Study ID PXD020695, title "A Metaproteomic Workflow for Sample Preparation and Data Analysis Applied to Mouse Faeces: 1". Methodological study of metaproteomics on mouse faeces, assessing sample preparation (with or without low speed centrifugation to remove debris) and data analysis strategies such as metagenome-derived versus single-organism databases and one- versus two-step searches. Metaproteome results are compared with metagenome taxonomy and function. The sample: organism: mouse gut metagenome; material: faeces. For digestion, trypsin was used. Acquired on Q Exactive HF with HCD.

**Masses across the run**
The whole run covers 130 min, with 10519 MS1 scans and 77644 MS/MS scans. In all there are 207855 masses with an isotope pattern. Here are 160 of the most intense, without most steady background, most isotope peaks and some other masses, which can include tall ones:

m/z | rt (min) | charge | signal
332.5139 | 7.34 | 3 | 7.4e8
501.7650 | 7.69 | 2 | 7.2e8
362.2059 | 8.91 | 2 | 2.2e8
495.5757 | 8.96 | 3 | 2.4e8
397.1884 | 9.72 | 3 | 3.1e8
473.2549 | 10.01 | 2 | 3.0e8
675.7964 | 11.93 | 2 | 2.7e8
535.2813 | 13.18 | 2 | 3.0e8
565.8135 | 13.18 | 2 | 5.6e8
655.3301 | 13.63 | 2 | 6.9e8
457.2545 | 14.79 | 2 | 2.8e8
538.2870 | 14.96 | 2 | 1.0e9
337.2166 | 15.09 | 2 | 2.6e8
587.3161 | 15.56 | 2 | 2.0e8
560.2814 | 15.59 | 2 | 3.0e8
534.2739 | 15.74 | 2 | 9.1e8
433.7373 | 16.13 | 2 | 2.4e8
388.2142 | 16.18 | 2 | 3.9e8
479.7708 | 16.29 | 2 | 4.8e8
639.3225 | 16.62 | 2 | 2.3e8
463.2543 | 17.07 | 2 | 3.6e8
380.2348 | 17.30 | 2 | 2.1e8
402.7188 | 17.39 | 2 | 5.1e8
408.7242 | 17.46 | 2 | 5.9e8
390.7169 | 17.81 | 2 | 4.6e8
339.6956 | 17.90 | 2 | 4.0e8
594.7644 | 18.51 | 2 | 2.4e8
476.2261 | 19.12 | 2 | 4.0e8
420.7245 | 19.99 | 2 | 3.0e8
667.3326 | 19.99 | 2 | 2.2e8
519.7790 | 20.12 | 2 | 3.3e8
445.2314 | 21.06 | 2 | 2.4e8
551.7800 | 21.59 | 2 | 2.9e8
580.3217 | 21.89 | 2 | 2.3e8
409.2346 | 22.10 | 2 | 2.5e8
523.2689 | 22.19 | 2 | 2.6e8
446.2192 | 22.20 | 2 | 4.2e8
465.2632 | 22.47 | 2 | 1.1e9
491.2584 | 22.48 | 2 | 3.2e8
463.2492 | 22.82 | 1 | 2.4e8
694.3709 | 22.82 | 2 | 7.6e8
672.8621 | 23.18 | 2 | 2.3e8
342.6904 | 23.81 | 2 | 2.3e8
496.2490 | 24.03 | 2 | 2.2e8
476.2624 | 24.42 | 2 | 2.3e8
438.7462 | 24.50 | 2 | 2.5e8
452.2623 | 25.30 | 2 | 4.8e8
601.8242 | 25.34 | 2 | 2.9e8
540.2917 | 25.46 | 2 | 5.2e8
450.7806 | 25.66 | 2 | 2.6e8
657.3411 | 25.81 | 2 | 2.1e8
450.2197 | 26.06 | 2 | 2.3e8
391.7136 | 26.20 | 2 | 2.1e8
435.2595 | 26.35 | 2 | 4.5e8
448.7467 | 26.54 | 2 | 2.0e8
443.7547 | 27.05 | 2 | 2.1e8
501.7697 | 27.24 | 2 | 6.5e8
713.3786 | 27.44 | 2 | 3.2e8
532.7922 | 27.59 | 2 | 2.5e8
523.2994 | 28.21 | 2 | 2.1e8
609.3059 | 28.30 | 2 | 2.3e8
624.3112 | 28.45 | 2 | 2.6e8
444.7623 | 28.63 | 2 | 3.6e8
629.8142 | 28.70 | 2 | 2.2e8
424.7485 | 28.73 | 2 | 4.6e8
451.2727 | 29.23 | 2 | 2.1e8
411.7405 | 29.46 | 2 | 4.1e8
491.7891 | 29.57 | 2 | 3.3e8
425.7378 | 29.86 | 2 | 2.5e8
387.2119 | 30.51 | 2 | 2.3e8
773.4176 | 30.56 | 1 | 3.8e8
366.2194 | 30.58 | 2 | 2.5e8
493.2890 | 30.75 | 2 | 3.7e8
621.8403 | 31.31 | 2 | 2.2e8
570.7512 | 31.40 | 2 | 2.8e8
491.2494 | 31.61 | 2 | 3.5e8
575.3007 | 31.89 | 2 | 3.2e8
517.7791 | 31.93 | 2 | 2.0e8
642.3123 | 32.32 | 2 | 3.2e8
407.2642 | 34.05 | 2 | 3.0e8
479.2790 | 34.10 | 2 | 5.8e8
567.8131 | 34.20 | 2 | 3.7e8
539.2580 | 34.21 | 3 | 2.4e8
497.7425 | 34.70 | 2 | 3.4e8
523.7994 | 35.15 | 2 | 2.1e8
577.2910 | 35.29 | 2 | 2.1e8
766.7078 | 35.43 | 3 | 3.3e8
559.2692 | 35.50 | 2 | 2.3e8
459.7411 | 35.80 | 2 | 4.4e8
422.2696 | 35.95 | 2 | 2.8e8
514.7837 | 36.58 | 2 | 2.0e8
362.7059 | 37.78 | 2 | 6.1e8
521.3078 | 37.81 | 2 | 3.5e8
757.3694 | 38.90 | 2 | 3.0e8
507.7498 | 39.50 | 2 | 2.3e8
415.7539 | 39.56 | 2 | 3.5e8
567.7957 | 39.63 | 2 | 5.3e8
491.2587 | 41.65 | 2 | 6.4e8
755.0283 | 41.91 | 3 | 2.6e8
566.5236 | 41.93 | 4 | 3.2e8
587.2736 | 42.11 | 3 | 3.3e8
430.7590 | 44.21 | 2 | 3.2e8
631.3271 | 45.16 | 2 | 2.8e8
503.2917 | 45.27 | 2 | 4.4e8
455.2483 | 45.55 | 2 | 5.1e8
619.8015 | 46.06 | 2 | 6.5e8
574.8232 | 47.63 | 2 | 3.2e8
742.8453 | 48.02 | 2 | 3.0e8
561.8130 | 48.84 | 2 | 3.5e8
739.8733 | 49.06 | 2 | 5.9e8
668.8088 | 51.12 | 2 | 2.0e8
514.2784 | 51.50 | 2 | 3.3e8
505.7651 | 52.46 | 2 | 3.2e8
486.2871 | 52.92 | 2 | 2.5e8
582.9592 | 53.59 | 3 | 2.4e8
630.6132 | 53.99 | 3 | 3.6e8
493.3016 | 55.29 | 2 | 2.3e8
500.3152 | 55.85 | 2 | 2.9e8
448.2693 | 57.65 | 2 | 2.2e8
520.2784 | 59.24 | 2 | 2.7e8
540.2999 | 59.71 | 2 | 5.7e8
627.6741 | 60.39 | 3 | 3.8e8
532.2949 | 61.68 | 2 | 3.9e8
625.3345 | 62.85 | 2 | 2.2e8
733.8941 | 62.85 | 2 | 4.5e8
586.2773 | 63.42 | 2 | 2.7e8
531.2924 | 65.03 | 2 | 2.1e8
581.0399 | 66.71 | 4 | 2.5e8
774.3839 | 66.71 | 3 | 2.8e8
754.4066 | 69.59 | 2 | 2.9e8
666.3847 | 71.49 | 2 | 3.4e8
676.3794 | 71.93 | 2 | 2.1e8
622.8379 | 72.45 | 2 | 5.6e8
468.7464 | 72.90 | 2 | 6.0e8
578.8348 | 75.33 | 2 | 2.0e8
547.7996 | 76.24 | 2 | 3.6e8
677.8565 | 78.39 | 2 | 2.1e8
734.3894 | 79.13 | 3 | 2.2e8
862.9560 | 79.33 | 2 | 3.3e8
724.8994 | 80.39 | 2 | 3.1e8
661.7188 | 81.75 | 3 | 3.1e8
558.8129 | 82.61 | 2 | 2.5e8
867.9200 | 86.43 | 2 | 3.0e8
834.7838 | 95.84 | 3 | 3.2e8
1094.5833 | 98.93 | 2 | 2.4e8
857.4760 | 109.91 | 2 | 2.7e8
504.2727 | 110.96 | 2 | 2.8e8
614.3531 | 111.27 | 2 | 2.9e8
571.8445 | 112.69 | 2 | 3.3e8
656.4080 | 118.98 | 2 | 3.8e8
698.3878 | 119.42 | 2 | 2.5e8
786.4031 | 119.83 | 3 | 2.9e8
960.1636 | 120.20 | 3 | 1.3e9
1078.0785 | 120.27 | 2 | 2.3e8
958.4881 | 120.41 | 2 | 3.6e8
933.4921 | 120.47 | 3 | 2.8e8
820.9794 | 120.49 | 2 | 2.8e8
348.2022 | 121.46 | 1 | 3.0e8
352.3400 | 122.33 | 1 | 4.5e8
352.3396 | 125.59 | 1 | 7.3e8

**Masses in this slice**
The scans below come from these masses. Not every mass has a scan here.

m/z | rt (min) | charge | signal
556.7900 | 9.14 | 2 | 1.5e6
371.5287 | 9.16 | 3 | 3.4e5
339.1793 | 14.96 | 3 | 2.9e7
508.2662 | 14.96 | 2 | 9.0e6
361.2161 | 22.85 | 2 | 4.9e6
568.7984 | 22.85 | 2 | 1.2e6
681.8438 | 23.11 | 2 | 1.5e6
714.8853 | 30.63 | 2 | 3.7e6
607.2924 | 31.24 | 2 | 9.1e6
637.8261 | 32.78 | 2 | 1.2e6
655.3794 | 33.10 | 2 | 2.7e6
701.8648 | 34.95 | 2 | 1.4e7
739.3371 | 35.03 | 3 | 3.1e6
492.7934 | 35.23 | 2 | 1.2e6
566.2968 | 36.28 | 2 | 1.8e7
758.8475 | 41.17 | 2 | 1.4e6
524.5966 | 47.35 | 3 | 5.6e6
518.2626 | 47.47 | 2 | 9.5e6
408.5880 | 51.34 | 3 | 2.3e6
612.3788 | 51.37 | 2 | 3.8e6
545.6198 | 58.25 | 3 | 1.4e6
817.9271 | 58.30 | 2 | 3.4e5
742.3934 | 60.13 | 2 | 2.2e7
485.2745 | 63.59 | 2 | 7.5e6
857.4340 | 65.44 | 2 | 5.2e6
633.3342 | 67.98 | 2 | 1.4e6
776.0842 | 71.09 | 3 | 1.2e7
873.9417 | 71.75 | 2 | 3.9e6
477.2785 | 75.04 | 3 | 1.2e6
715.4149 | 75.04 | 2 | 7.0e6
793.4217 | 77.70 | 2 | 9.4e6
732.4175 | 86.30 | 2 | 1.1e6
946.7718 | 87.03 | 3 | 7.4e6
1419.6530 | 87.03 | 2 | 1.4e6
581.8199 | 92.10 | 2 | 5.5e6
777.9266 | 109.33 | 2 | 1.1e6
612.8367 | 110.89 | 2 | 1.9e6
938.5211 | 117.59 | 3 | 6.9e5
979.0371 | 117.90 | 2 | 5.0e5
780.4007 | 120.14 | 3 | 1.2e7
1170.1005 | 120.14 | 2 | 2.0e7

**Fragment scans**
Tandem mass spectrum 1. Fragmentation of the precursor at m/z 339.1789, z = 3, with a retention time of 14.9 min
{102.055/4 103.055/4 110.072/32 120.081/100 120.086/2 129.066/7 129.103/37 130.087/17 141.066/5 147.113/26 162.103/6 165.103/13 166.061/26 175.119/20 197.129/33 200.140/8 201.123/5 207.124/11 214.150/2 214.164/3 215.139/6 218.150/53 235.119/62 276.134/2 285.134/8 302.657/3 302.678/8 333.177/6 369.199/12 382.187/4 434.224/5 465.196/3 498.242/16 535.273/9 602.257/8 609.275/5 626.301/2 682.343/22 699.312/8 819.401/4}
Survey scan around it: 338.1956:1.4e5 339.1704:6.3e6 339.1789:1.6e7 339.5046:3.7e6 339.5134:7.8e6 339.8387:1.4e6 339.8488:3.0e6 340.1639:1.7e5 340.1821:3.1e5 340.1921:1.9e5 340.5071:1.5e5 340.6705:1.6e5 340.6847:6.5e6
Shortlist:
  VPHFTTDAK	secure
Peak assignments: 147.113 is y1+, 218.150 is y2+, 333.177 is y3+, 434.224 is y4+, 535.273 is y5+, 682.343 is y6+, 819.401 is y7+, 197.129 is b2+, 129.103 is y1-H2O+, 130.087 is y1-NH3+, 200.140 is y2-H2O+, 201.123 is y2-NH3+, 207.124 is internal PH-CO, 235.119 is internal PH, 285.134 is internal HF, 382.187 is internal PHF, 465.196 is internal FTTD, 699.312 is internal PHFTTD, 110.072 is imm. H, 120.081 is imm. F

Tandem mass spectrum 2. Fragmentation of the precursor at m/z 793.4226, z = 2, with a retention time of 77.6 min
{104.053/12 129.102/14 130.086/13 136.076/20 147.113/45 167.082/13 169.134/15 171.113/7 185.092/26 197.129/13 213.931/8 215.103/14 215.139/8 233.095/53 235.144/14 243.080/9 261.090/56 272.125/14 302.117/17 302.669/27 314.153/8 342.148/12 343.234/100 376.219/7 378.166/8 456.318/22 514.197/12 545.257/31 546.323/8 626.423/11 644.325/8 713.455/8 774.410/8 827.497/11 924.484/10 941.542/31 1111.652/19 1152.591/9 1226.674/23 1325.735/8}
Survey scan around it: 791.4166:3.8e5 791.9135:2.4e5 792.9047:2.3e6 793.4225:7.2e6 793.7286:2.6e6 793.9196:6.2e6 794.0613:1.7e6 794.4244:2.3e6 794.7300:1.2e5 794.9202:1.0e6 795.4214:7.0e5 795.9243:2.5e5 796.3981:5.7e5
Shortlist:
  EMVDGLNNSGLLPVK	secure
Peak assignments: 147.113 is y1+, 343.234 is y3+, 456.318 is y4+, 626.423 is y6+, 713.455 is y7+, 827.497 is y8+, 941.542 is y9+, 1111.652 is y11+, 1226.674 is y12+, 1325.735 is y13+, 261.090 is b2+, 129.102 is y1-H2O+, 130.086 is y1-NH3+, 243.080 is b2-H2O+, 342.148 is b3-H2O+, 514.197 is b5-H2O+, 233.095 is a2+, 169.134 is internal PV-CO, 171.113 is internal GL, 197.129 is internal PV, 215.103 is internal VD, 272.125 is internal VDG, 104.053 is imm. M
Looks chimeric with: MSTIDLSQYGITGAK (2+, m/z 792.90): 376.219 is y4+, 546.323 is y6+, 924.484 is y9+, 1152.591 is y11+

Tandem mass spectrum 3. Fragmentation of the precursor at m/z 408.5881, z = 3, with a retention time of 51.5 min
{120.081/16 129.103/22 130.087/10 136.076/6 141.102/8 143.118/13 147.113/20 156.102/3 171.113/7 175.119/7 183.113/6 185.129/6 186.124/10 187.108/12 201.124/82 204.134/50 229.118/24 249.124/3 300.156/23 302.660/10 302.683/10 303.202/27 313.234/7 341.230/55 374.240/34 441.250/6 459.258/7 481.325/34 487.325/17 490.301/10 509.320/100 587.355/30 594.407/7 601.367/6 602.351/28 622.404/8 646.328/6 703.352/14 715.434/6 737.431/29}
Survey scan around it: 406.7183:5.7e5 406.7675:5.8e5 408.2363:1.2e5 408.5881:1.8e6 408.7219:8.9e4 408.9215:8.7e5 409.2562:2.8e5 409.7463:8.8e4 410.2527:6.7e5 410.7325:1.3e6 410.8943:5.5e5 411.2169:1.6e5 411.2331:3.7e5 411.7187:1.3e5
Shortlist:
  RIAPALDIAVGK	secure
Peak assignments: 147.113 is y1+, 204.134 is y2+, 303.202 is y3+, 374.240 is y4+, 487.325 is y5+, 602.351 is y6+, 715.434 is y7+, 341.230 is b3+, 509.320 is b5+, 622.404 is b6+, 737.431 is b7+, 129.103 is y1-H2O+, 130.087 is y1-NH3+, 186.124 is y2-H2O+, 187.108 is y2-NH3+, 313.234 is a3+, 481.325 is a5+, 594.407 is a6+, 143.118 is internal AV-CO, 171.113 is internal AV, 185.129 is internal IA, 201.124 is internal LD-CO, 229.118 is internal LD, 300.156 is internal ALD

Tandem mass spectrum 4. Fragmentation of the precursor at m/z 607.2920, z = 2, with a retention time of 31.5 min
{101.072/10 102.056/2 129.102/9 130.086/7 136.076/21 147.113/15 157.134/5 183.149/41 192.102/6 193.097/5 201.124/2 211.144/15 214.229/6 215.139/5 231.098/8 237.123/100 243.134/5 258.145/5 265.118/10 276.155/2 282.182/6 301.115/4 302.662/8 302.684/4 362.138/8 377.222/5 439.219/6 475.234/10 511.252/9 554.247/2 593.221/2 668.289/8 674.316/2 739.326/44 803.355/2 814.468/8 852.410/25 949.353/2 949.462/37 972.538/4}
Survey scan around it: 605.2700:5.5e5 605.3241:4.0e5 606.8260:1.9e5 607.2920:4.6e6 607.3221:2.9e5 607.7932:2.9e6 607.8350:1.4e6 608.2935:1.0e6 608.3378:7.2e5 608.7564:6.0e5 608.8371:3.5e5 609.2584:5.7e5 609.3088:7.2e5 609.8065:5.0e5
Shortlist: no confident match

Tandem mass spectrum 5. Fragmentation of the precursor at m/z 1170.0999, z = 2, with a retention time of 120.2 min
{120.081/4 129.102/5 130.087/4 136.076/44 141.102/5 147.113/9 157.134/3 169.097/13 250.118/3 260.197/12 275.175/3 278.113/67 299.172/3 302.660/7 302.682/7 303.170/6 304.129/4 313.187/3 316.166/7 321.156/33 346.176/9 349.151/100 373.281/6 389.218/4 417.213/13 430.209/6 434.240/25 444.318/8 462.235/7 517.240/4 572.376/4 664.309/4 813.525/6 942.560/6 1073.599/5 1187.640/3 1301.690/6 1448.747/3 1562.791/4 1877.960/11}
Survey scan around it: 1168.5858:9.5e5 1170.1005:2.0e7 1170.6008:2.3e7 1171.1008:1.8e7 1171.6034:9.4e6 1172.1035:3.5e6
Shortlist:
  GGYAIPAFNFNNMEQLQAIIK	secure
Peak assignments: 147.113 is y1+, 260.197 is y2+, 373.281 is y3+, 444.318 is y4+, 572.376 is y5+, 813.525 is y7+, 942.560 is y8+, 1073.599 is y9+, 1187.640 is y10+, 1301.690 is y11+, 1448.747 is y12+, 1562.791 is y13+, 1877.960 is y16+, 278.113 is b3+, 349.151 is b4+, 462.235 is b5+, 129.102 is y1-H2O+, 130.087 is y1-NH3+, 250.118 is a3+, 321.156 is a4+, 434.240 is a5+, 141.102 is internal PA-CO, 169.097 is internal PA, 313.187 is internal LQA, 316.166 is internal PAF, 430.209 is internal PAFN, 120.081 is imm. F, 136.076 is imm. Y

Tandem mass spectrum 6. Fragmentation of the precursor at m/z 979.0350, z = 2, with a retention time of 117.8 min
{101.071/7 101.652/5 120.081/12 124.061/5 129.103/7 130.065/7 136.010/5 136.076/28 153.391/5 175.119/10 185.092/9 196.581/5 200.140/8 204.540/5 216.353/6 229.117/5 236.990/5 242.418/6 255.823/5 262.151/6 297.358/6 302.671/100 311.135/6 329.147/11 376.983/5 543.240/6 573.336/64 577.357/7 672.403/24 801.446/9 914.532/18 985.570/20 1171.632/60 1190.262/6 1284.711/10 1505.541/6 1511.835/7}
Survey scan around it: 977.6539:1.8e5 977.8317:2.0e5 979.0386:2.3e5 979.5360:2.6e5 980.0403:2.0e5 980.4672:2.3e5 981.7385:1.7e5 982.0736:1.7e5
Shortlist:
  GSTTVNLLGEALEVPTLSR	secure
Peak assignments: 175.119 is y1+, 262.151 is y2+, 573.336 is y5+, 672.403 is y6+, 801.446 is y7+, 914.532 is y8+, 985.570 is y9+, 1171.632 is y11+, 1284.711 is y12+, 1511.835 is y14+, 329.147 is b4-H2O+, 543.240 is b6-NH3+, 229.117 is internal EV

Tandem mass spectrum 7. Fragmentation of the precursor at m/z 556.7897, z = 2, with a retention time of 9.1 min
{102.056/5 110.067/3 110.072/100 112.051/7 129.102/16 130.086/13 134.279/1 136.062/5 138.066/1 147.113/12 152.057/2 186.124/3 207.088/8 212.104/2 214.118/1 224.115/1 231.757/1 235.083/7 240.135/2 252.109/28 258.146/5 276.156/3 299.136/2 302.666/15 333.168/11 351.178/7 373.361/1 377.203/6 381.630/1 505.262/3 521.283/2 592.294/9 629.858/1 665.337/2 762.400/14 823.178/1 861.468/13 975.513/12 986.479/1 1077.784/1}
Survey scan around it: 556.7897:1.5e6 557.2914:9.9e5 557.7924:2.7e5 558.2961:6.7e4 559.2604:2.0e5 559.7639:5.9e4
Shortlist:
  HNVGISGATEK	secure
Peak assignments: 147.113 is y1+, 276.156 is y2+, 377.203 is y3+, 505.262 is y5+, 592.294 is y6+, 762.400 is y8+, 861.468 is y9+, 975.513 is y10+, 252.109 is b2+, 351.178 is b3+, 521.283 is b5+, 665.337 is b7+, 129.102 is y1-H2O+, 130.086 is y1-NH3+, 258.146 is y2-H2O+, 235.083 is b2-NH3+, 224.115 is a2+, 186.124 is internal NV-CO, 214.118 is internal NV, 102.056 is imm. E, 110.072 is imm. H

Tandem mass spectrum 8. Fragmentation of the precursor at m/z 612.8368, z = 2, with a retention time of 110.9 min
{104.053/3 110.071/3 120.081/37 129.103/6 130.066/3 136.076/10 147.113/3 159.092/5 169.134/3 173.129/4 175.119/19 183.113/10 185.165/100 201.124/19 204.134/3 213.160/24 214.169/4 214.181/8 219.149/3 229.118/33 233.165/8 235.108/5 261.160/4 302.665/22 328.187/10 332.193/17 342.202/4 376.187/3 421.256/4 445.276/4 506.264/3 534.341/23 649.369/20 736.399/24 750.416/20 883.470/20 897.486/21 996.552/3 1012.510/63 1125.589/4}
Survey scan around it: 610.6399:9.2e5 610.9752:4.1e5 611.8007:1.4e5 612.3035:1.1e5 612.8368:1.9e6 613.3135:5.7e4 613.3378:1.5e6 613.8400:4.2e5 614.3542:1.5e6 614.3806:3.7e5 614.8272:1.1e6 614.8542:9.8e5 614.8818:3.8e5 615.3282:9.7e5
Shortlist:
  IDIFSGFLGAGK	secure
Peak assignments: 147.113 is y1+, 204.134 is y2+, 332.193 is y4+, 445.276 is y5+, 649.369 is y7+, 736.399 is y8+, 883.470 is y9+, 996.552 is y10+, 229.118 is b2+, 342.202 is b3+, 129.103 is y1-H2O+, 201.124 is a2+, 376.187 is internal DIF, 120.081 is imm. F

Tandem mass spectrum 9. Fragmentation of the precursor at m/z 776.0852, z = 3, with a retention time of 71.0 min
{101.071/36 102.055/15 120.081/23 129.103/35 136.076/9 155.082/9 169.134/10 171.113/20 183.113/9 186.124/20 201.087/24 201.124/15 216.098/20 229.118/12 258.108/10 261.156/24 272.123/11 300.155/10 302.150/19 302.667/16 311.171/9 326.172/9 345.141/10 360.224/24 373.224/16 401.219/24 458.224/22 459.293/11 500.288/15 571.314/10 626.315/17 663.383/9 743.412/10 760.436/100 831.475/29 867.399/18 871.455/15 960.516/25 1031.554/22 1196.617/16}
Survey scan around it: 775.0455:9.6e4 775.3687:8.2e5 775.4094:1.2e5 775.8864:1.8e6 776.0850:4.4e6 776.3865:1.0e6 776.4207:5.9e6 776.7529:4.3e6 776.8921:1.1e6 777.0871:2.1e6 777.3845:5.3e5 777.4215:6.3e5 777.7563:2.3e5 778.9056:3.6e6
Shortlist: unassigned

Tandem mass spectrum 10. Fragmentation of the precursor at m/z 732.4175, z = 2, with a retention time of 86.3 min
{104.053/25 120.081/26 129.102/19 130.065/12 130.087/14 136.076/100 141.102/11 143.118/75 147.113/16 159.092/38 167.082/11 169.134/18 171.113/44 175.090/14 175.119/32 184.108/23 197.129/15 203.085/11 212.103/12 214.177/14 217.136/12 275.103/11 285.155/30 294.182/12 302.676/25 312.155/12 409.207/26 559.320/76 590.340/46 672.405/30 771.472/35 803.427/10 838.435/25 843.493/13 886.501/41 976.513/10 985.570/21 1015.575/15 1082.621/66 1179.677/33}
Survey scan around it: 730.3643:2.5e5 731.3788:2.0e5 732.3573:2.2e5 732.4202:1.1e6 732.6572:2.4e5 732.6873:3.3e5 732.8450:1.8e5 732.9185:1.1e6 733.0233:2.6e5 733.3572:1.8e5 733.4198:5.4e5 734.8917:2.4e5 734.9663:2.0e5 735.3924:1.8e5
Shortlist:
  GINPPVDVLPSLSR	secure
Peak assignments: 175.119 is y1+, 559.320 is y5+, 672.405 is y6+, 771.472 is y7+, 886.501 is y8+, 985.570 is y9+, 1082.621 is y10+, 1179.677 is y11+, 590.340 is y11++, 171.113 is b2+, 285.155 is b3+, 143.118 is a2+, 169.134 is internal PV-CO, 184.108 is internal NP-CO, 197.129 is internal PV, 212.103 is internal NP, 294.182 is internal PPV, 312.155 is internal PVD, 409.207 is internal PPVD

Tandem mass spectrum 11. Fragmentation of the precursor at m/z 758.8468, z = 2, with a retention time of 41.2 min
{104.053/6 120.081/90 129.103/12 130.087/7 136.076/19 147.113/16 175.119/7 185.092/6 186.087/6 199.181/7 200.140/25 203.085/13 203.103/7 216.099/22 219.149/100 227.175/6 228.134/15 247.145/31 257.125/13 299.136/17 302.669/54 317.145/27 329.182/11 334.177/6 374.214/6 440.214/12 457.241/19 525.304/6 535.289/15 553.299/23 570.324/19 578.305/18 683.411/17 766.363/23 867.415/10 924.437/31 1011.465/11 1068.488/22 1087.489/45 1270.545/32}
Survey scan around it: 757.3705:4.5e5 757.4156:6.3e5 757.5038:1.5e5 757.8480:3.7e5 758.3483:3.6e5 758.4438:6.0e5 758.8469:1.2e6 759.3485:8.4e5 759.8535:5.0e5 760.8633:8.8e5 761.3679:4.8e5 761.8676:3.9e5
Shortlist:
  FVSDGSGTGMGFQAR	secure
Peak assignments: 175.119 is y1+, 374.214 is y3+, 578.305 is y5+, 766.363 is y7+, 867.415 is y8+, 924.437 is y9+, 1011.465 is y10+, 1068.488 is y11+, 1270.545 is y13+, 247.145 is b2+, 334.177 is b3+, 219.149 is a2+, 216.099 is internal GTG, 104.053 is imm. M, 120.081 is imm. F

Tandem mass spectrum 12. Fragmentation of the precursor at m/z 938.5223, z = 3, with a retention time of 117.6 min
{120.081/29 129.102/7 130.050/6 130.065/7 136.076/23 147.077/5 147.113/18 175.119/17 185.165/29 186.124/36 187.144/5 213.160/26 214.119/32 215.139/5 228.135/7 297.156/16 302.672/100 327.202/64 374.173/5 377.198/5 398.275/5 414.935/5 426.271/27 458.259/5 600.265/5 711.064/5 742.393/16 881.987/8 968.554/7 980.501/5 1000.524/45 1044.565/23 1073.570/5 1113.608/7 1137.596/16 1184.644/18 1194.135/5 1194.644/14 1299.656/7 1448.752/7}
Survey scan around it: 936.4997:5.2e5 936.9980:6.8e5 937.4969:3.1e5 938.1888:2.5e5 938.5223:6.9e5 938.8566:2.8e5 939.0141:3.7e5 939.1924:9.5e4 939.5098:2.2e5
Shortlist:
  VINVLGEPIDGRGPIQGELLPMPLER at M+1	probable
Peak assignments: 175.119 is y1+, 742.393 is y6+, 968.554 is y8+, 881.987 is y16++, 1044.565 is y19++, 1137.596 is y21++, 1194.135 is y22++, 213.160 is b2+, 327.202 is b3+, 426.271 is b4+, 185.165 is a2+, 398.275 is a4+, 1194.644 is y22++ isotope

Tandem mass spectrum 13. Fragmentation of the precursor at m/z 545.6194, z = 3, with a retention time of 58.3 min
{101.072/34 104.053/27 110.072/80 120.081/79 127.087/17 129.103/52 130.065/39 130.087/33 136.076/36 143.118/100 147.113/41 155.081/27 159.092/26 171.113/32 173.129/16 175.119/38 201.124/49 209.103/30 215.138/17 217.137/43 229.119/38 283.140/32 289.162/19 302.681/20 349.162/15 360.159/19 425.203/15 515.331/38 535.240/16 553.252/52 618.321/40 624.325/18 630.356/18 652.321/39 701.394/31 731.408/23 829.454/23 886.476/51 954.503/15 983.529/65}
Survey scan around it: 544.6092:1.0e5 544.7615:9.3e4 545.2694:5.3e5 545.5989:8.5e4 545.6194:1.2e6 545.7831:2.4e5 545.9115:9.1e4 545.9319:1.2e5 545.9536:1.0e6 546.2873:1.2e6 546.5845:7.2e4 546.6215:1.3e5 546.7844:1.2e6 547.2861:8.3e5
Shortlist:
  HAGTWVPGQADNLLR	secure
Peak assignments: 175.119 is y1+, 515.331 is y4+, 630.356 is y5+, 701.394 is y6+, 829.454 is y7+, 886.476 is y8+, 983.529 is y9+, 209.103 is b2+, 553.252 is b5+, 652.321 is b6+, 349.162 is b4-H2O+, 535.240 is b5-H2O+, 624.325 is a6+, 283.140 is internal PGQ, 101.072 is imm. Q, 110.072 is imm. H, 159.092 is imm. W

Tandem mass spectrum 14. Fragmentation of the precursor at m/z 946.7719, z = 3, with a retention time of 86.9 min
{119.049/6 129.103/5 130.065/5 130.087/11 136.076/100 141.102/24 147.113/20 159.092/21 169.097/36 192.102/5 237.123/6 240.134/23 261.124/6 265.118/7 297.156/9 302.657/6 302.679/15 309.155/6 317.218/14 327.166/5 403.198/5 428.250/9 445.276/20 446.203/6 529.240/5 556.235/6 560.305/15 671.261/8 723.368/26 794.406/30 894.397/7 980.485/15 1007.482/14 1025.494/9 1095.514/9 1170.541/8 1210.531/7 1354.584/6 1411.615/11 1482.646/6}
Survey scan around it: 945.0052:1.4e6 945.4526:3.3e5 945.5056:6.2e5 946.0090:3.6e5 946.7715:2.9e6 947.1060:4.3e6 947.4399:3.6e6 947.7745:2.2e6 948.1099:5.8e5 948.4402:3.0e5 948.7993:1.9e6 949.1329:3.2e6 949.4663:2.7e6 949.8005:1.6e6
Shortlist:
  YTYGPGATTIYPAAGGSDDWAYDQGIK	secure
Peak assignments: 147.113 is y1+, 317.218 is y3+, 445.276 is y4+, 560.305 is y5+, 723.368 is y6+, 794.406 is y7+, 980.485 is y8+, 1095.514 is y9+, 1210.531 is y10+, 1354.584 is y12+, 1411.615 is y13+, 1482.646 is y14+, 265.118 is b2+, 1025.494 is b10+, 129.103 is y1-H2O+, 130.087 is y1-NH3+, 428.250 is y4-NH3+, 894.397 is b9-H2O+, 1007.482 is b10-H2O+, 1170.541 is b11-H2O+, 237.123 is a2+, 141.102 is internal PA-CO, 169.097 is internal PA, 240.134 is internal PAA, 261.124 is internal YP, 297.156 is internal PAAG, 327.166 is internal PGAT, 403.198 is internal YPAA, 136.076 is imm. Y, 159.092 is imm. W

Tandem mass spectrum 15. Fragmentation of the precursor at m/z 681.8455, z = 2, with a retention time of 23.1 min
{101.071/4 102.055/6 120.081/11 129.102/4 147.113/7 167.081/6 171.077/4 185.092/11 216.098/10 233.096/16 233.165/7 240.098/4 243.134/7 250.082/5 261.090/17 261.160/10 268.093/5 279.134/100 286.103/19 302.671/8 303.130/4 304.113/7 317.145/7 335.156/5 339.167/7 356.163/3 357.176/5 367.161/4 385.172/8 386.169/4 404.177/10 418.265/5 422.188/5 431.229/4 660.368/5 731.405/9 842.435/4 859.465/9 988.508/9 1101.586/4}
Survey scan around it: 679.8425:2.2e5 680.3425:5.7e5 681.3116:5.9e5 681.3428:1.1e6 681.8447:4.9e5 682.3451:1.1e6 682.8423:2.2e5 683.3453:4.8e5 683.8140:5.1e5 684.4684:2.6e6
Shortlist:
  EMIEQANQGTLK at M+1	secure
Peak assignments: 147.113 is y1+, 418.265 is y4+, 660.368 is y6+, 731.405 is y7+, 859.465 is y8+, 988.508 is y9+, 1101.586 is y10+, 261.090 is b2+, 129.102 is y1-H2O+, 842.435 is y8-NH3+, 356.163 is b3-H2O+, 102.055 is a1+, 233.096 is a2+, 101.071 is imm. Q

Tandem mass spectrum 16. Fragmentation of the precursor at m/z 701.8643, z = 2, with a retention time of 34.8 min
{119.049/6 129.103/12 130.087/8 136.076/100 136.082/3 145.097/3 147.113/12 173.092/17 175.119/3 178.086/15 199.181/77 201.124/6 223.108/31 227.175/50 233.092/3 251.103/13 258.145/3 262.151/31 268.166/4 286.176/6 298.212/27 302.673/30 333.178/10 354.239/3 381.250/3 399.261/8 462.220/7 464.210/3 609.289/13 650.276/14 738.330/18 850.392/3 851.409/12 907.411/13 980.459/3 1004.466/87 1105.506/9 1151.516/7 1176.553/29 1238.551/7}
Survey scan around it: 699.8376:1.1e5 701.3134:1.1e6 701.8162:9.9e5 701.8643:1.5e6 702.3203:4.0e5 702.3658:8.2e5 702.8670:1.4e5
Shortlist:
  IIATPGSLGESDSR	secure
Peak assignments: 175.119 is y1+, 262.151 is y2+, 464.210 is y4+, 650.276 is y6+, 850.392 is y8+, 907.411 is y9+, 1004.466 is y10+, 1105.506 is y11+, 1176.553 is y12+, 227.175 is b2+, 298.212 is b3+, 399.261 is b4+, 381.250 is b4-H2O+, 199.181 is a2+, 145.097 is internal AT-CO, 173.092 is internal AT, 201.124 is internal SL, 258.145 is internal GSL, 268.166 is internal IAT-H2O, 286.176 is internal IAT

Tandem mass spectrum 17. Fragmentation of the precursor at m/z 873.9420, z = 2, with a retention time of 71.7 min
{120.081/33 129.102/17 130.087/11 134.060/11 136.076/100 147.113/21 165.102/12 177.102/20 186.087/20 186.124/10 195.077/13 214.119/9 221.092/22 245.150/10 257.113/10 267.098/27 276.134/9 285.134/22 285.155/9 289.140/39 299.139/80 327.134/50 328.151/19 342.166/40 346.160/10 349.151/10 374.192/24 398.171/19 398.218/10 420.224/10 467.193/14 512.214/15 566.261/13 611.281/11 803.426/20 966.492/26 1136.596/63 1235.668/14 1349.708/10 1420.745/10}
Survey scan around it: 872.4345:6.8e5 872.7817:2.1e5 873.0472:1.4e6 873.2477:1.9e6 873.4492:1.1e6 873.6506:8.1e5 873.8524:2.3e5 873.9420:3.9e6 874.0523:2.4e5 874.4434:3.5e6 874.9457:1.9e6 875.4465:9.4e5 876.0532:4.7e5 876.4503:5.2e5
Shortlist:
  YYANVGLYNNSDLIK	secure
Peak assignments: 147.113 is y1+, 803.426 is y7+, 966.492 is y8+, 1136.596 is y10+, 1235.668 is y11+, 1349.708 is y12+, 1420.745 is y13+, 327.134 is b2+, 398.171 is b3+, 512.214 is b4+, 611.281 is b5+, 129.102 is y1-H2O+, 130.087 is y1-NH3+, 299.139 is a2+, 186.087 is internal AN, 186.124 is internal NV-CO, 214.119 is internal NV, 285.155 is internal ANV, 349.151 is internal YAN, 136.076 is imm. Y

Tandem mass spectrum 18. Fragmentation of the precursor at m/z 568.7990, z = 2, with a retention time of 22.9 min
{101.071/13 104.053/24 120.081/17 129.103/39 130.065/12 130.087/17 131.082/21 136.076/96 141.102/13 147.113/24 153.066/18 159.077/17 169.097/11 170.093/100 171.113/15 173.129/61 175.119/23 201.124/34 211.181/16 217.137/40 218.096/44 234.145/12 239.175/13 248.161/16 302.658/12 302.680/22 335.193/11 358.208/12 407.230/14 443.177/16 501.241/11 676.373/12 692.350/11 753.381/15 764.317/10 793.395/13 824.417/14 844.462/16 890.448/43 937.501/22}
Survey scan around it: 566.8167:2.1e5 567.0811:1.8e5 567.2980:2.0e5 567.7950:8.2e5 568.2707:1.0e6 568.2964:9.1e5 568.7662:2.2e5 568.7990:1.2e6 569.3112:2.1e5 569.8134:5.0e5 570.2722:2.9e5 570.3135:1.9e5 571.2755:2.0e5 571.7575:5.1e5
Shortlist:
  RAASDFEALR at M+1	uncertain
Peak assignments: 175.119 is y1+, 501.241 is b5+, 890.448 is y8-H2O+, 120.081 is imm. F

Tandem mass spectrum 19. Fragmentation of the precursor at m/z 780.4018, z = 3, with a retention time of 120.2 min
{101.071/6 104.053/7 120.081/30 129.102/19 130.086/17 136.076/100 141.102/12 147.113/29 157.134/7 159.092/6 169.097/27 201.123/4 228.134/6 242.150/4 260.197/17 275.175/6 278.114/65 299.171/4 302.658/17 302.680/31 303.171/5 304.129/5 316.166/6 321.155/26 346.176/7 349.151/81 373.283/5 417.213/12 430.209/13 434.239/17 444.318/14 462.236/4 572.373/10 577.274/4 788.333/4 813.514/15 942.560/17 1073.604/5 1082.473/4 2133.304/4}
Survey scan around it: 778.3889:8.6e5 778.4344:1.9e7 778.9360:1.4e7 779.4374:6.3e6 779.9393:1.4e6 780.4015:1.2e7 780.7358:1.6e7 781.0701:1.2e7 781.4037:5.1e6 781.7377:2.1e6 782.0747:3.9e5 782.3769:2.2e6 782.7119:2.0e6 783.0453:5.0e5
Same neutral mass as scan 5, at another charge and at about the same time. Shared peaks include that scan's y1+, y2+, y3+, y4+, y5+, y7+, y8+ and y9+.
Shortlist:
  GGYAIPAFNFNNMEQLQAIIK	secure
Peak assignments: 147.113 is y1+, 260.197 is y2+, 373.283 is y3+, 444.318 is y4+, 572.373 is y5+, 813.514 is y7+, 942.560 is y8+, 1073.604 is y9+, 278.114 is b3+, 349.151 is b4+, 462.236 is b5+, 129.102 is y1-H2O+, 130.086 is y1-NH3+, 321.155 is a4+, 434.239 is a5+, 141.102 is internal PA-CO, 169.097 is internal PA, 242.150 is internal QL, 316.166 is internal PAF, 430.209 is internal PAFN, 577.274 is internal PAFNF, 101.071 is imm. Q, 104.053 is imm. M, 120.081 is imm. F, 136.076 is imm. Y

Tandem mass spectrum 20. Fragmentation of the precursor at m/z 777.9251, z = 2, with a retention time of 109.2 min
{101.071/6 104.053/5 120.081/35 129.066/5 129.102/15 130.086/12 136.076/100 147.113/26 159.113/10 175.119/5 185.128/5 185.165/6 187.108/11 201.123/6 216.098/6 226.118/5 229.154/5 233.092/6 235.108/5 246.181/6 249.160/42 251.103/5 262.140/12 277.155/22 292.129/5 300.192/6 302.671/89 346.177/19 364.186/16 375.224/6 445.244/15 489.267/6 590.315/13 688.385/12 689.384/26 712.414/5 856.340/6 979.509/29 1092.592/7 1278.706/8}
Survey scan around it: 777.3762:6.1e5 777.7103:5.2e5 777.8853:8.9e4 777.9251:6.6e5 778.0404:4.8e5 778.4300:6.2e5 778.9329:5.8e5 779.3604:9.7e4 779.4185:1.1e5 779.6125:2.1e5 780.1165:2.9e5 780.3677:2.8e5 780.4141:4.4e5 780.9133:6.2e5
Shortlist:
  LYSVIYQAIEEVK	secure
Peak assignments: 147.113 is y1+, 246.181 is y2+, 375.224 is y3+, 688.385 is y6+, 979.509 is y8+, 1092.592 is y9+, 277.155 is b2+, 364.186 is b3+, 129.102 is y1-H2O+, 130.086 is y1-NH3+, 229.154 is y2-NH3+, 346.177 is b3-H2O+, 445.244 is b4-H2O+, 249.160 is a2+, 159.113 is internal SV-CO, 185.128 is internal AI, 187.108 is internal SV, 233.092 is internal YS-H2O, 251.103 is internal YS, 292.129 is internal YQ, 300.192 is internal SVI, 101.071 is imm. Q, 136.076 is imm. Y

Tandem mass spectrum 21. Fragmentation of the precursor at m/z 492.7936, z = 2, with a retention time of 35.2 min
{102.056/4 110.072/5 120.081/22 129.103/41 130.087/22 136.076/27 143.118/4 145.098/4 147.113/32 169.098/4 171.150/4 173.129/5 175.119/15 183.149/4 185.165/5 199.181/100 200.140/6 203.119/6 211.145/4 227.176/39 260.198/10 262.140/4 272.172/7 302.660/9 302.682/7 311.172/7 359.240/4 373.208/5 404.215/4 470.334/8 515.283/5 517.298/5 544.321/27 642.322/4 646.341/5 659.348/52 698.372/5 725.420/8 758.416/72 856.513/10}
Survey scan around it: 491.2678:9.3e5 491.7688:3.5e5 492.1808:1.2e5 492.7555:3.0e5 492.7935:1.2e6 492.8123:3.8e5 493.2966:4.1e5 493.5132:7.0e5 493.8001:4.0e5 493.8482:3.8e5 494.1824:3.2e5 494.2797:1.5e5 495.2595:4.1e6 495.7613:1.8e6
Shortlist:
  LIVN(+0.98)GQAIR	probable
  ILVDRPSGK	outside chance
The fragments do not clearly separate these candidates.
Peak assignments under the best match: 175.119 is y1+, 359.240 is y3+, 544.321 is y5+, 659.348 is y6+, 758.416 is y7+, 227.176 is b2+, 642.322 is y6-NH3+, 199.181 is a2+

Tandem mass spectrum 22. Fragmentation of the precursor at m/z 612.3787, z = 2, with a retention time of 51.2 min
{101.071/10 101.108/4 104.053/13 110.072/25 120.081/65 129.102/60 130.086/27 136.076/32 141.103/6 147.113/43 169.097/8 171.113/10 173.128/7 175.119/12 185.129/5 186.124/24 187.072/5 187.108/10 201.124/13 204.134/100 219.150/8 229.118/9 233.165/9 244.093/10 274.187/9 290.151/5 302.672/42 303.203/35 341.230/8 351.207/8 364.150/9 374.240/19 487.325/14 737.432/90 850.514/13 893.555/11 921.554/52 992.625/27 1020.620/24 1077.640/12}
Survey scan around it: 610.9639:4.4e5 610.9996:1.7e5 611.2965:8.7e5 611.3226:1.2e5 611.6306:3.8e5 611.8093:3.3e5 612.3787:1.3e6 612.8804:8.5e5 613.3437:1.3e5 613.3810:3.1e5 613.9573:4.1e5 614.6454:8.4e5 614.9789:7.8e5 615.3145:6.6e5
The same neutral mass as scan 3, in a different charge state and at about the same time. The peaks in common include that scan's b3+, b7+, y1+, y2+, y3+, y4+ and y5+.
Shortlist:
  RIAPALDIAVGK	secure
Peak assignments: 147.113 is y1+, 204.134 is y2+, 303.203 is y3+, 374.240 is y4+, 487.325 is y5+, 341.230 is b3+, 737.432 is b7+, 850.514 is b8+, 921.554 is b9+, 1020.620 is b10+, 1077.640 is b11+, 129.102 is y1-H2O+, 130.086 is y1-NH3+, 186.124 is y2-H2O+, 187.108 is y2-NH3+, 893.555 is a9+, 992.625 is a10+, 141.103 is internal AP-CO, 169.097 is internal AP, 171.113 is internal AV, 185.129 is internal IA, 201.124 is internal LD-CO, 229.118 is internal LD, 101.108 is imm. K

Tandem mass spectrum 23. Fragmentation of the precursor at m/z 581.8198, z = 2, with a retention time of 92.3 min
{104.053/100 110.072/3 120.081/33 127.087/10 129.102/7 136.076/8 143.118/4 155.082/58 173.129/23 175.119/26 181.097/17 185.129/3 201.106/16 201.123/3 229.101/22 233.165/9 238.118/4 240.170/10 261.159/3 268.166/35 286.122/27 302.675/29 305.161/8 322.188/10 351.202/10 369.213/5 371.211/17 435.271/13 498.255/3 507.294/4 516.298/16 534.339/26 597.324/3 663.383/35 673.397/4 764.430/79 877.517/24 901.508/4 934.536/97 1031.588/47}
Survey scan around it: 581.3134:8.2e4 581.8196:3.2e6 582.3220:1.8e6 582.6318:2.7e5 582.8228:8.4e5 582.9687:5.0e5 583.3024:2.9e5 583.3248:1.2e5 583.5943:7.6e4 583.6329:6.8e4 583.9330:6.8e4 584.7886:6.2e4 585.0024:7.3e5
Shortlist:
  MPGLTEVIFR	secure
Peak assignments: 175.119 is y1+, 322.188 is y2+, 435.271 is y3+, 534.339 is y4+, 663.383 is y5+, 764.430 is y6+, 877.517 is y7+, 934.536 is y8+, 1031.588 is y9+, 516.298 is y9++, 229.101 is b2+, 286.122 is b3+, 305.161 is y2-NH3+, 507.294 is y9-H2O++, 201.106 is a2+, 127.087 is internal PG-CO, 155.082 is internal PG, 233.165 is internal IF-CO, 261.159 is internal IF, 268.166 is internal PGL, 369.213 is internal PGLT, 498.255 is internal PGLTE, 597.324 is internal PGLTEV, 104.053 is imm. M, 120.081 is imm. F

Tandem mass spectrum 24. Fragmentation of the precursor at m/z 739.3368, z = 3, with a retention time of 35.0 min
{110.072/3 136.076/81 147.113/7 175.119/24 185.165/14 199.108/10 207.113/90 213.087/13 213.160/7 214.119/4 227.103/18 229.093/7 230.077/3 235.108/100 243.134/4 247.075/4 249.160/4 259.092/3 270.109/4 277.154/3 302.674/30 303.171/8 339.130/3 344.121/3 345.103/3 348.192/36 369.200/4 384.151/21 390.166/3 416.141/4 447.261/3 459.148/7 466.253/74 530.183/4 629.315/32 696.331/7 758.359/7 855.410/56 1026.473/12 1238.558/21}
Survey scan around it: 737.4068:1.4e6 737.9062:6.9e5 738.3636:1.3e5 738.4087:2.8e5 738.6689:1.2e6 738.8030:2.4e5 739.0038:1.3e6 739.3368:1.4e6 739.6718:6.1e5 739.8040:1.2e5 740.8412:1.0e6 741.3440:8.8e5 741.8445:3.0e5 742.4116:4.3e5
Shortlist:
  AYIVNNDDAPDGNPEYPGHR at M+2	probable
Peak assignments: 175.119 is y1+, 369.200 is y3+, 466.253 is y4+, 629.315 is y5+, 758.359 is y6+, 855.410 is y7+, 1026.473 is y9+, 1238.558 is y11+, 235.108 is b2+, 348.192 is b3+, 447.261 is b4+, 207.113 is a2+, 185.165 is internal IV-CO, 199.108 is internal PE-CO, 213.087 is internal PD, 213.160 is internal IV, 214.119 is internal VN, 227.103 is internal PE, 229.093 is internal NN, 230.077 is internal ND, 249.160 is internal YI-CO, 270.109 is internal PDG, 277.154 is internal YI, 344.121 is internal NND, 345.103 is internal NDD, 384.151 is internal PDGN, 390.166 is internal PEY, 416.141 is internal NDDA, 459.148 is internal NNDD, 110.072 is imm. H, 136.076 is imm. Y

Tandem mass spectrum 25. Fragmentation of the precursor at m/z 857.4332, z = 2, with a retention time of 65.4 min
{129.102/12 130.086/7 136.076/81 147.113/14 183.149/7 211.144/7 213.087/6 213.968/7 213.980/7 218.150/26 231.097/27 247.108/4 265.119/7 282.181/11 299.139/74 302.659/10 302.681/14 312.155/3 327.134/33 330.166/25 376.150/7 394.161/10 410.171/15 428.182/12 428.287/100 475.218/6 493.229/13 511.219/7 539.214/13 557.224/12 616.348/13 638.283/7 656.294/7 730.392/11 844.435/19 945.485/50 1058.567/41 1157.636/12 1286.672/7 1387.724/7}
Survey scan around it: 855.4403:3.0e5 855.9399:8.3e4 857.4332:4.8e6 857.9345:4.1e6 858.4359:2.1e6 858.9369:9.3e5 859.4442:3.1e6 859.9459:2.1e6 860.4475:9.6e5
Shortlist:
  YYTEVITNNGMPLAK	secure
Peak assignments: 147.113 is y1+, 218.150 is y2+, 428.287 is y4+, 616.348 is y6+, 730.392 is y7+, 844.435 is y8+, 945.485 is y9+, 1058.567 is y10+, 1157.636 is y11+, 1286.672 is y12+, 1387.724 is y13+, 327.134 is b2+, 428.182 is b3+, 557.224 is b4+, 656.294 is b5+, 129.102 is y1-H2O+, 130.086 is y1-NH3+, 410.171 is b3-H2O+, 539.214 is b4-H2O+, 638.283 is b5-H2O+, 299.139 is a2+, 183.149 is internal PL-CO, 211.144 is internal PL, 213.087 is internal TE-H2O, 231.097 is internal TE, 247.108 is internal YT-H2O, 265.119 is internal YT, 282.181 is internal PLA, 312.155 is internal TEV-H2O, 330.166 is internal TEV, 376.150 is internal YTE-H2O, 394.161 is internal YTE, 493.229 is internal YTEV, 136.076 is imm. Y

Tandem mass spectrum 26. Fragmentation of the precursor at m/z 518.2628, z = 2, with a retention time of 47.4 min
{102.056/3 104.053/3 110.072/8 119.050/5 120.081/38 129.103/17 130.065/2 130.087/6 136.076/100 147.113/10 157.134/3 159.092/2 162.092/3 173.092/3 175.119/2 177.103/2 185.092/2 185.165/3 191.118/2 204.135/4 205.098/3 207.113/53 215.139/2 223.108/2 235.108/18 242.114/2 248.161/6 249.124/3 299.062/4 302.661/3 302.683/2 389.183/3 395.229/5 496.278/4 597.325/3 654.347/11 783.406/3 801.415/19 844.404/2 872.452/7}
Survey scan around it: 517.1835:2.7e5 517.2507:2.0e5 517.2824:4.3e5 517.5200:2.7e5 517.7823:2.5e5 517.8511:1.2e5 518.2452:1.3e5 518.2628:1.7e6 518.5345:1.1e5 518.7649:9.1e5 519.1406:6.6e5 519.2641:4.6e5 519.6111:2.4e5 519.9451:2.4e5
Shortlist:
  YAFGTTFTK	secure
Peak assignments: 147.113 is y1+, 248.161 is y2+, 395.229 is y3+, 496.278 is y4+, 597.325 is y5+, 654.347 is y6+, 801.415 is y7+, 872.452 is y8+, 235.108 is b2+, 129.103 is y1-H2O+, 130.087 is y1-NH3+, 783.406 is y7-H2O+, 207.113 is a2+, 177.103 is internal FG-CO, 205.098 is internal FG, 249.124 is internal TF, 120.081 is imm. F, 136.076 is imm. Y

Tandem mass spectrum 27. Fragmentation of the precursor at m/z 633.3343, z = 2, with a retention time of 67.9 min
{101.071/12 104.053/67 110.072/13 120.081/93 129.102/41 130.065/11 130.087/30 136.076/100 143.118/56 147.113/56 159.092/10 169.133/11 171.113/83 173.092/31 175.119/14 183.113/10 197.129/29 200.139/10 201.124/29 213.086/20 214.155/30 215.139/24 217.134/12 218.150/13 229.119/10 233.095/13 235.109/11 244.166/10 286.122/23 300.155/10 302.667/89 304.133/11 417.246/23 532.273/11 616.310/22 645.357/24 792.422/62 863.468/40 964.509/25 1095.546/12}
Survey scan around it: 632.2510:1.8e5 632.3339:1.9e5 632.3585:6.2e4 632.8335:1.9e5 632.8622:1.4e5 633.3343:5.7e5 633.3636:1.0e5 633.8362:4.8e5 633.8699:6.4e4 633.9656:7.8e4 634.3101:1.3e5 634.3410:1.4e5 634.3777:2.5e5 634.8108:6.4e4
Shortlist:
  VAMTAFLDAQAK	secure
Peak assignments: 147.113 is y1+, 218.150 is y2+, 417.246 is y4+, 532.273 is y5+, 645.357 is y6+, 792.422 is y7+, 863.468 is y8+, 964.509 is y9+, 1095.546 is y10+, 171.113 is b2+, 129.102 is y1-H2O+, 130.087 is y1-NH3+, 200.139 is y2-H2O+, 201.124 is y2-NH3+, 143.118 is a2+, 173.092 is internal TA, 229.119 is internal LD, 233.095 is internal MT, 286.122 is internal AMT-H2O, 300.155 is internal LDA, 304.133 is internal AMT, 101.071 is imm. Q, 104.053 is imm. M, 120.081 is imm. F

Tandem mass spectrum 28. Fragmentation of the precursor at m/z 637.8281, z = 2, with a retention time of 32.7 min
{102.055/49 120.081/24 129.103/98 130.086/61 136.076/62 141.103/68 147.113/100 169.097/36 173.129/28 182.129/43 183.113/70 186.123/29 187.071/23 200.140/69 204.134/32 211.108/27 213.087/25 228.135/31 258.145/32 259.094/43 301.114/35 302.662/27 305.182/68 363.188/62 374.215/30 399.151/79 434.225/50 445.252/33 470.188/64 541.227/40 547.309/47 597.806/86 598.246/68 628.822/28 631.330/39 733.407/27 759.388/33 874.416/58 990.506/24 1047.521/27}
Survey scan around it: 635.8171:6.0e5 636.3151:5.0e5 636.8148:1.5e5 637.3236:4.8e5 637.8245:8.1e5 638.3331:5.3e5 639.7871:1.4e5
Shortlist:
  QVEEEIIETGK	secure
Peak assignments: 147.113 is y1+, 204.134 is y2+, 305.182 is y3+, 434.225 is y4+, 547.309 is y5+, 1047.521 is y9+, 228.135 is b2+, 129.103 is y1-H2O+, 130.086 is y1-NH3+, 186.123 is y2-H2O+, 211.108 is b2-NH3+, 200.140 is a2+, 628.822 is precursor-H2O++, 102.055 is imm. E

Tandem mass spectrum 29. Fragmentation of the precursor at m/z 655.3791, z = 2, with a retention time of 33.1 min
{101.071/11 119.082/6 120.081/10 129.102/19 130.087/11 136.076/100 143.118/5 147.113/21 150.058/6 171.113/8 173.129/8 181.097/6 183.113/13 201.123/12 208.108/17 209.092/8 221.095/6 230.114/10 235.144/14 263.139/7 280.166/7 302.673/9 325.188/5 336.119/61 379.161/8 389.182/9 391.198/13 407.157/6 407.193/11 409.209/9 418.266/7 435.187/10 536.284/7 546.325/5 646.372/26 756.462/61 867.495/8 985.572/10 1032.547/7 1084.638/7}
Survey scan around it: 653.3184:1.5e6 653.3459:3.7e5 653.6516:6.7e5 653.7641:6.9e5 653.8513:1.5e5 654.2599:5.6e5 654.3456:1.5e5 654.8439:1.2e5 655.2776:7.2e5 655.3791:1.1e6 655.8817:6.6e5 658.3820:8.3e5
Shortlist:
  QPVTQPLQTGLK	favoured
Peak assignments: 147.113 is y1+, 418.266 is y4+, 546.325 is y5+, 756.462 is y7+, 985.572 is y9+, 1084.638 is y10+, 325.188 is b3+, 129.102 is y1-H2O+, 130.087 is y1-NH3+, 867.495 is y8-NH3+, 208.108 is b2-H2O+, 209.092 is b2-NH3+, 409.209 is b4-NH3+, 536.284 is b5-H2O+, 1032.547 is b10-H2O+, 101.071 is a1+, 646.372 is precursor-H2O++

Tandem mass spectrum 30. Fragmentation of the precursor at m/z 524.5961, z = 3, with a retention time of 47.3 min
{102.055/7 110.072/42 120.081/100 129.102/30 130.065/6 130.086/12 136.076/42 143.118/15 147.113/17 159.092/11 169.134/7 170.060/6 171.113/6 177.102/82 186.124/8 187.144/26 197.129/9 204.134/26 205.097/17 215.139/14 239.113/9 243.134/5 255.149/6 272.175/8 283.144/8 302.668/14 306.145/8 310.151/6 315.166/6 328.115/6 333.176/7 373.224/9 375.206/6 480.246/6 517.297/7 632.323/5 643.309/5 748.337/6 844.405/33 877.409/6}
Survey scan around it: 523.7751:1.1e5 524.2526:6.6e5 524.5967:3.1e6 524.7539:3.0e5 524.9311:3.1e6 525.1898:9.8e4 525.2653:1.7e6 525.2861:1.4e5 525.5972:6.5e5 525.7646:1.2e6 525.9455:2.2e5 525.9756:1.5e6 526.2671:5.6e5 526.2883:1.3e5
Shortlist:
  GFTLATHPDDLAQ(+0.98)GK	secure
Peak assignments: 147.113 is y1+, 204.134 is y2+, 333.176 is y3+, 517.297 is y5+, 632.323 is y6+, 844.405 is y8+, 205.097 is b2+, 306.145 is b3+, 129.102 is y1-H2O+, 130.086 is y1-NH3+, 186.124 is y2-H2O+, 315.166 is y3-H2O+, 177.102 is a2+, 187.144 is internal TL-CO, 197.129 is internal TL-H2O, 215.139 is internal TL, 239.113 is internal TH, 310.151 is internal ATH, 328.115 is internal PDD, 110.072 is imm. H, 120.081 is imm. F

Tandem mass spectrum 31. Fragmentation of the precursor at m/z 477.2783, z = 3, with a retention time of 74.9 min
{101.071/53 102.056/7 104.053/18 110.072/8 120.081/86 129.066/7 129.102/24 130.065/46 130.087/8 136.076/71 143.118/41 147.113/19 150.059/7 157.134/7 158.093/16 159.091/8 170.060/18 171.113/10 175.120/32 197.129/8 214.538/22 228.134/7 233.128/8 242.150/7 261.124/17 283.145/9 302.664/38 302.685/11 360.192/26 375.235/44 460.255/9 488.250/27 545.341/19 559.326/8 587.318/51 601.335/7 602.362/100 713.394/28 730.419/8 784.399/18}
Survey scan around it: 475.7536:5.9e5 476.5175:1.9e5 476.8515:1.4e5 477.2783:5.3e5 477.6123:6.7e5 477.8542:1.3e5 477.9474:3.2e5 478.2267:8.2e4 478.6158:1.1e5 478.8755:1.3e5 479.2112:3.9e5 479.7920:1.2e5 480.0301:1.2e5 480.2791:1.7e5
Shortlist:
  VPYVGALQGGLTVR	secure
Peak assignments: 175.120 is y1+, 375.235 is y3+, 545.341 is y5+, 602.362 is y6+, 730.419 is y7+, 197.129 is b2+, 360.192 is b3+, 587.318 is b6+, 158.093 is y1-NH3+, 713.394 is y7-NH3+, 559.326 is a6+, 129.066 is internal GA, 143.118 is internal GL-CO, 171.113 is internal GL, 228.134 is internal VGA, 233.128 is internal PY-CO, 242.150 is internal LQ, 261.124 is internal PY, 488.250 is internal PYVGA, 601.335 is internal PYVGAL, 101.071 is imm. Q, 136.076 is imm. Y

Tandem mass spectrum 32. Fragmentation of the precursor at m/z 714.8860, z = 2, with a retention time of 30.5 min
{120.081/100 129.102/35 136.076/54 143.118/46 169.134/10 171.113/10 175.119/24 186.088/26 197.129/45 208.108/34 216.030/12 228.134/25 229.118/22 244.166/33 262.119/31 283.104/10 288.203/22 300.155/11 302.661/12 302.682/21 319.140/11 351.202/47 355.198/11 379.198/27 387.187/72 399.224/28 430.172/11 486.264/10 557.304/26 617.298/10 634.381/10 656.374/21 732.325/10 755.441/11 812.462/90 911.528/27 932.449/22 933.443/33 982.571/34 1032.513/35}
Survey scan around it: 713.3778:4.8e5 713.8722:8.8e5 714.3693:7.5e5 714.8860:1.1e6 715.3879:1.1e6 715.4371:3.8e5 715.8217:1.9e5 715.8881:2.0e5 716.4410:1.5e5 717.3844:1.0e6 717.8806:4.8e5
Shortlist:
  FNGQAVGVVANQPK	secure
Peak assignments: 244.166 is y2+, 486.264 is y4+, 557.304 is y5+, 656.374 is y6+, 755.441 is y7+, 812.462 is y8+, 911.528 is y9+, 982.571 is y10+, 262.119 is b2+, 319.140 is b3+, 617.298 is b6+, 129.102 is y1-H2O+, 355.198 is y3-NH3+, 430.172 is b4-NH3+, 228.134 is internal AVG, 120.081 is imm. F

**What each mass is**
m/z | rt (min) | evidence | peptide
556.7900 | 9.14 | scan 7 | HNVGISGATEK
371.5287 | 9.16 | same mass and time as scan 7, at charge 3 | HNVGISGATEK
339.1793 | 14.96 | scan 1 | VPHFTTDAK
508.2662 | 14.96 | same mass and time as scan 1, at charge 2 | VPHFTTDAK
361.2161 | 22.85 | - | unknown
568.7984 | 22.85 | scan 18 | RAASDFEALR at M+1 (only a guess)
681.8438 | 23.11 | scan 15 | EMIEQANQGTLK at M+1
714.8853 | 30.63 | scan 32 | FNGQAVGVVANQPK
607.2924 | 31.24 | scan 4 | unknown
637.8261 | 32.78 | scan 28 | QVEEEIIETGK
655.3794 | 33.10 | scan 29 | QPVTQPLQTGLK (uncertain)
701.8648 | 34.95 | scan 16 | IIATPGSLGESDSR
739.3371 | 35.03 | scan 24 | AYIVNNDDAPDGNPEYPGHR at M+2
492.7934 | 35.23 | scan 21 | LIVN(+0.98)GQAIR
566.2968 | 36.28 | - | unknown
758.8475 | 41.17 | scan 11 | FVSDGSGTGMGFQAR
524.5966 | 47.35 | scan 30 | GFTLATHPDDLAQ(+0.98)GK
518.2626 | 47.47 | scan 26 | YAFGTTFTK
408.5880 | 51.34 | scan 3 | RIAPALDIAVGK
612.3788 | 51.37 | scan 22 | RIAPALDIAVGK
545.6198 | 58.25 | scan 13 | HAGTWVPGQADNLLR
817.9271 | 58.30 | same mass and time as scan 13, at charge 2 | HAGTWVPGQADNLLR
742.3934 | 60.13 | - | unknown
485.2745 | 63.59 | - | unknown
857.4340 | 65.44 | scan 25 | YYTEVITNNGMPLAK
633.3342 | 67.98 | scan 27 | VAMTAFLDAQAK
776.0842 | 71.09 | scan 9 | unknown
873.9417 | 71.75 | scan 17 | YYANVGLYNNSDLIK
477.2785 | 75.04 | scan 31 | VPYVGALQGGLTVR
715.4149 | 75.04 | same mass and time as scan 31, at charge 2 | VPYVGALQGGLTVR
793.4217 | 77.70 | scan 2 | EMVDGLNNSGLLPVK
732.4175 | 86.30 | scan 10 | GINPPVDVLPSLSR
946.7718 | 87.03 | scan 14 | YTYGPGATTIYPAAGGSDDWAYDQGIK
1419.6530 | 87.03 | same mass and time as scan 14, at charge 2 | YTYGPGATTIYPAAGGSDDWAYDQGIK
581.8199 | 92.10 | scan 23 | MPGLTEVIFR
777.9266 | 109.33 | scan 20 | LYSVIYQAIEEVK
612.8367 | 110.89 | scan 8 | IDIFSGFLGAGK
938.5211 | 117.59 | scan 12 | VINVLGEPIDGRGPIQGELLPMPLER at M+1
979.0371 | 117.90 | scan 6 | GSTTVNLLGEALEVPTLSR
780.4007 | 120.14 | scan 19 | GGYAIPAFNFNNMEQLQAIIK
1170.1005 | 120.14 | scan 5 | GGYAIPAFNFNNMEQLQAIIK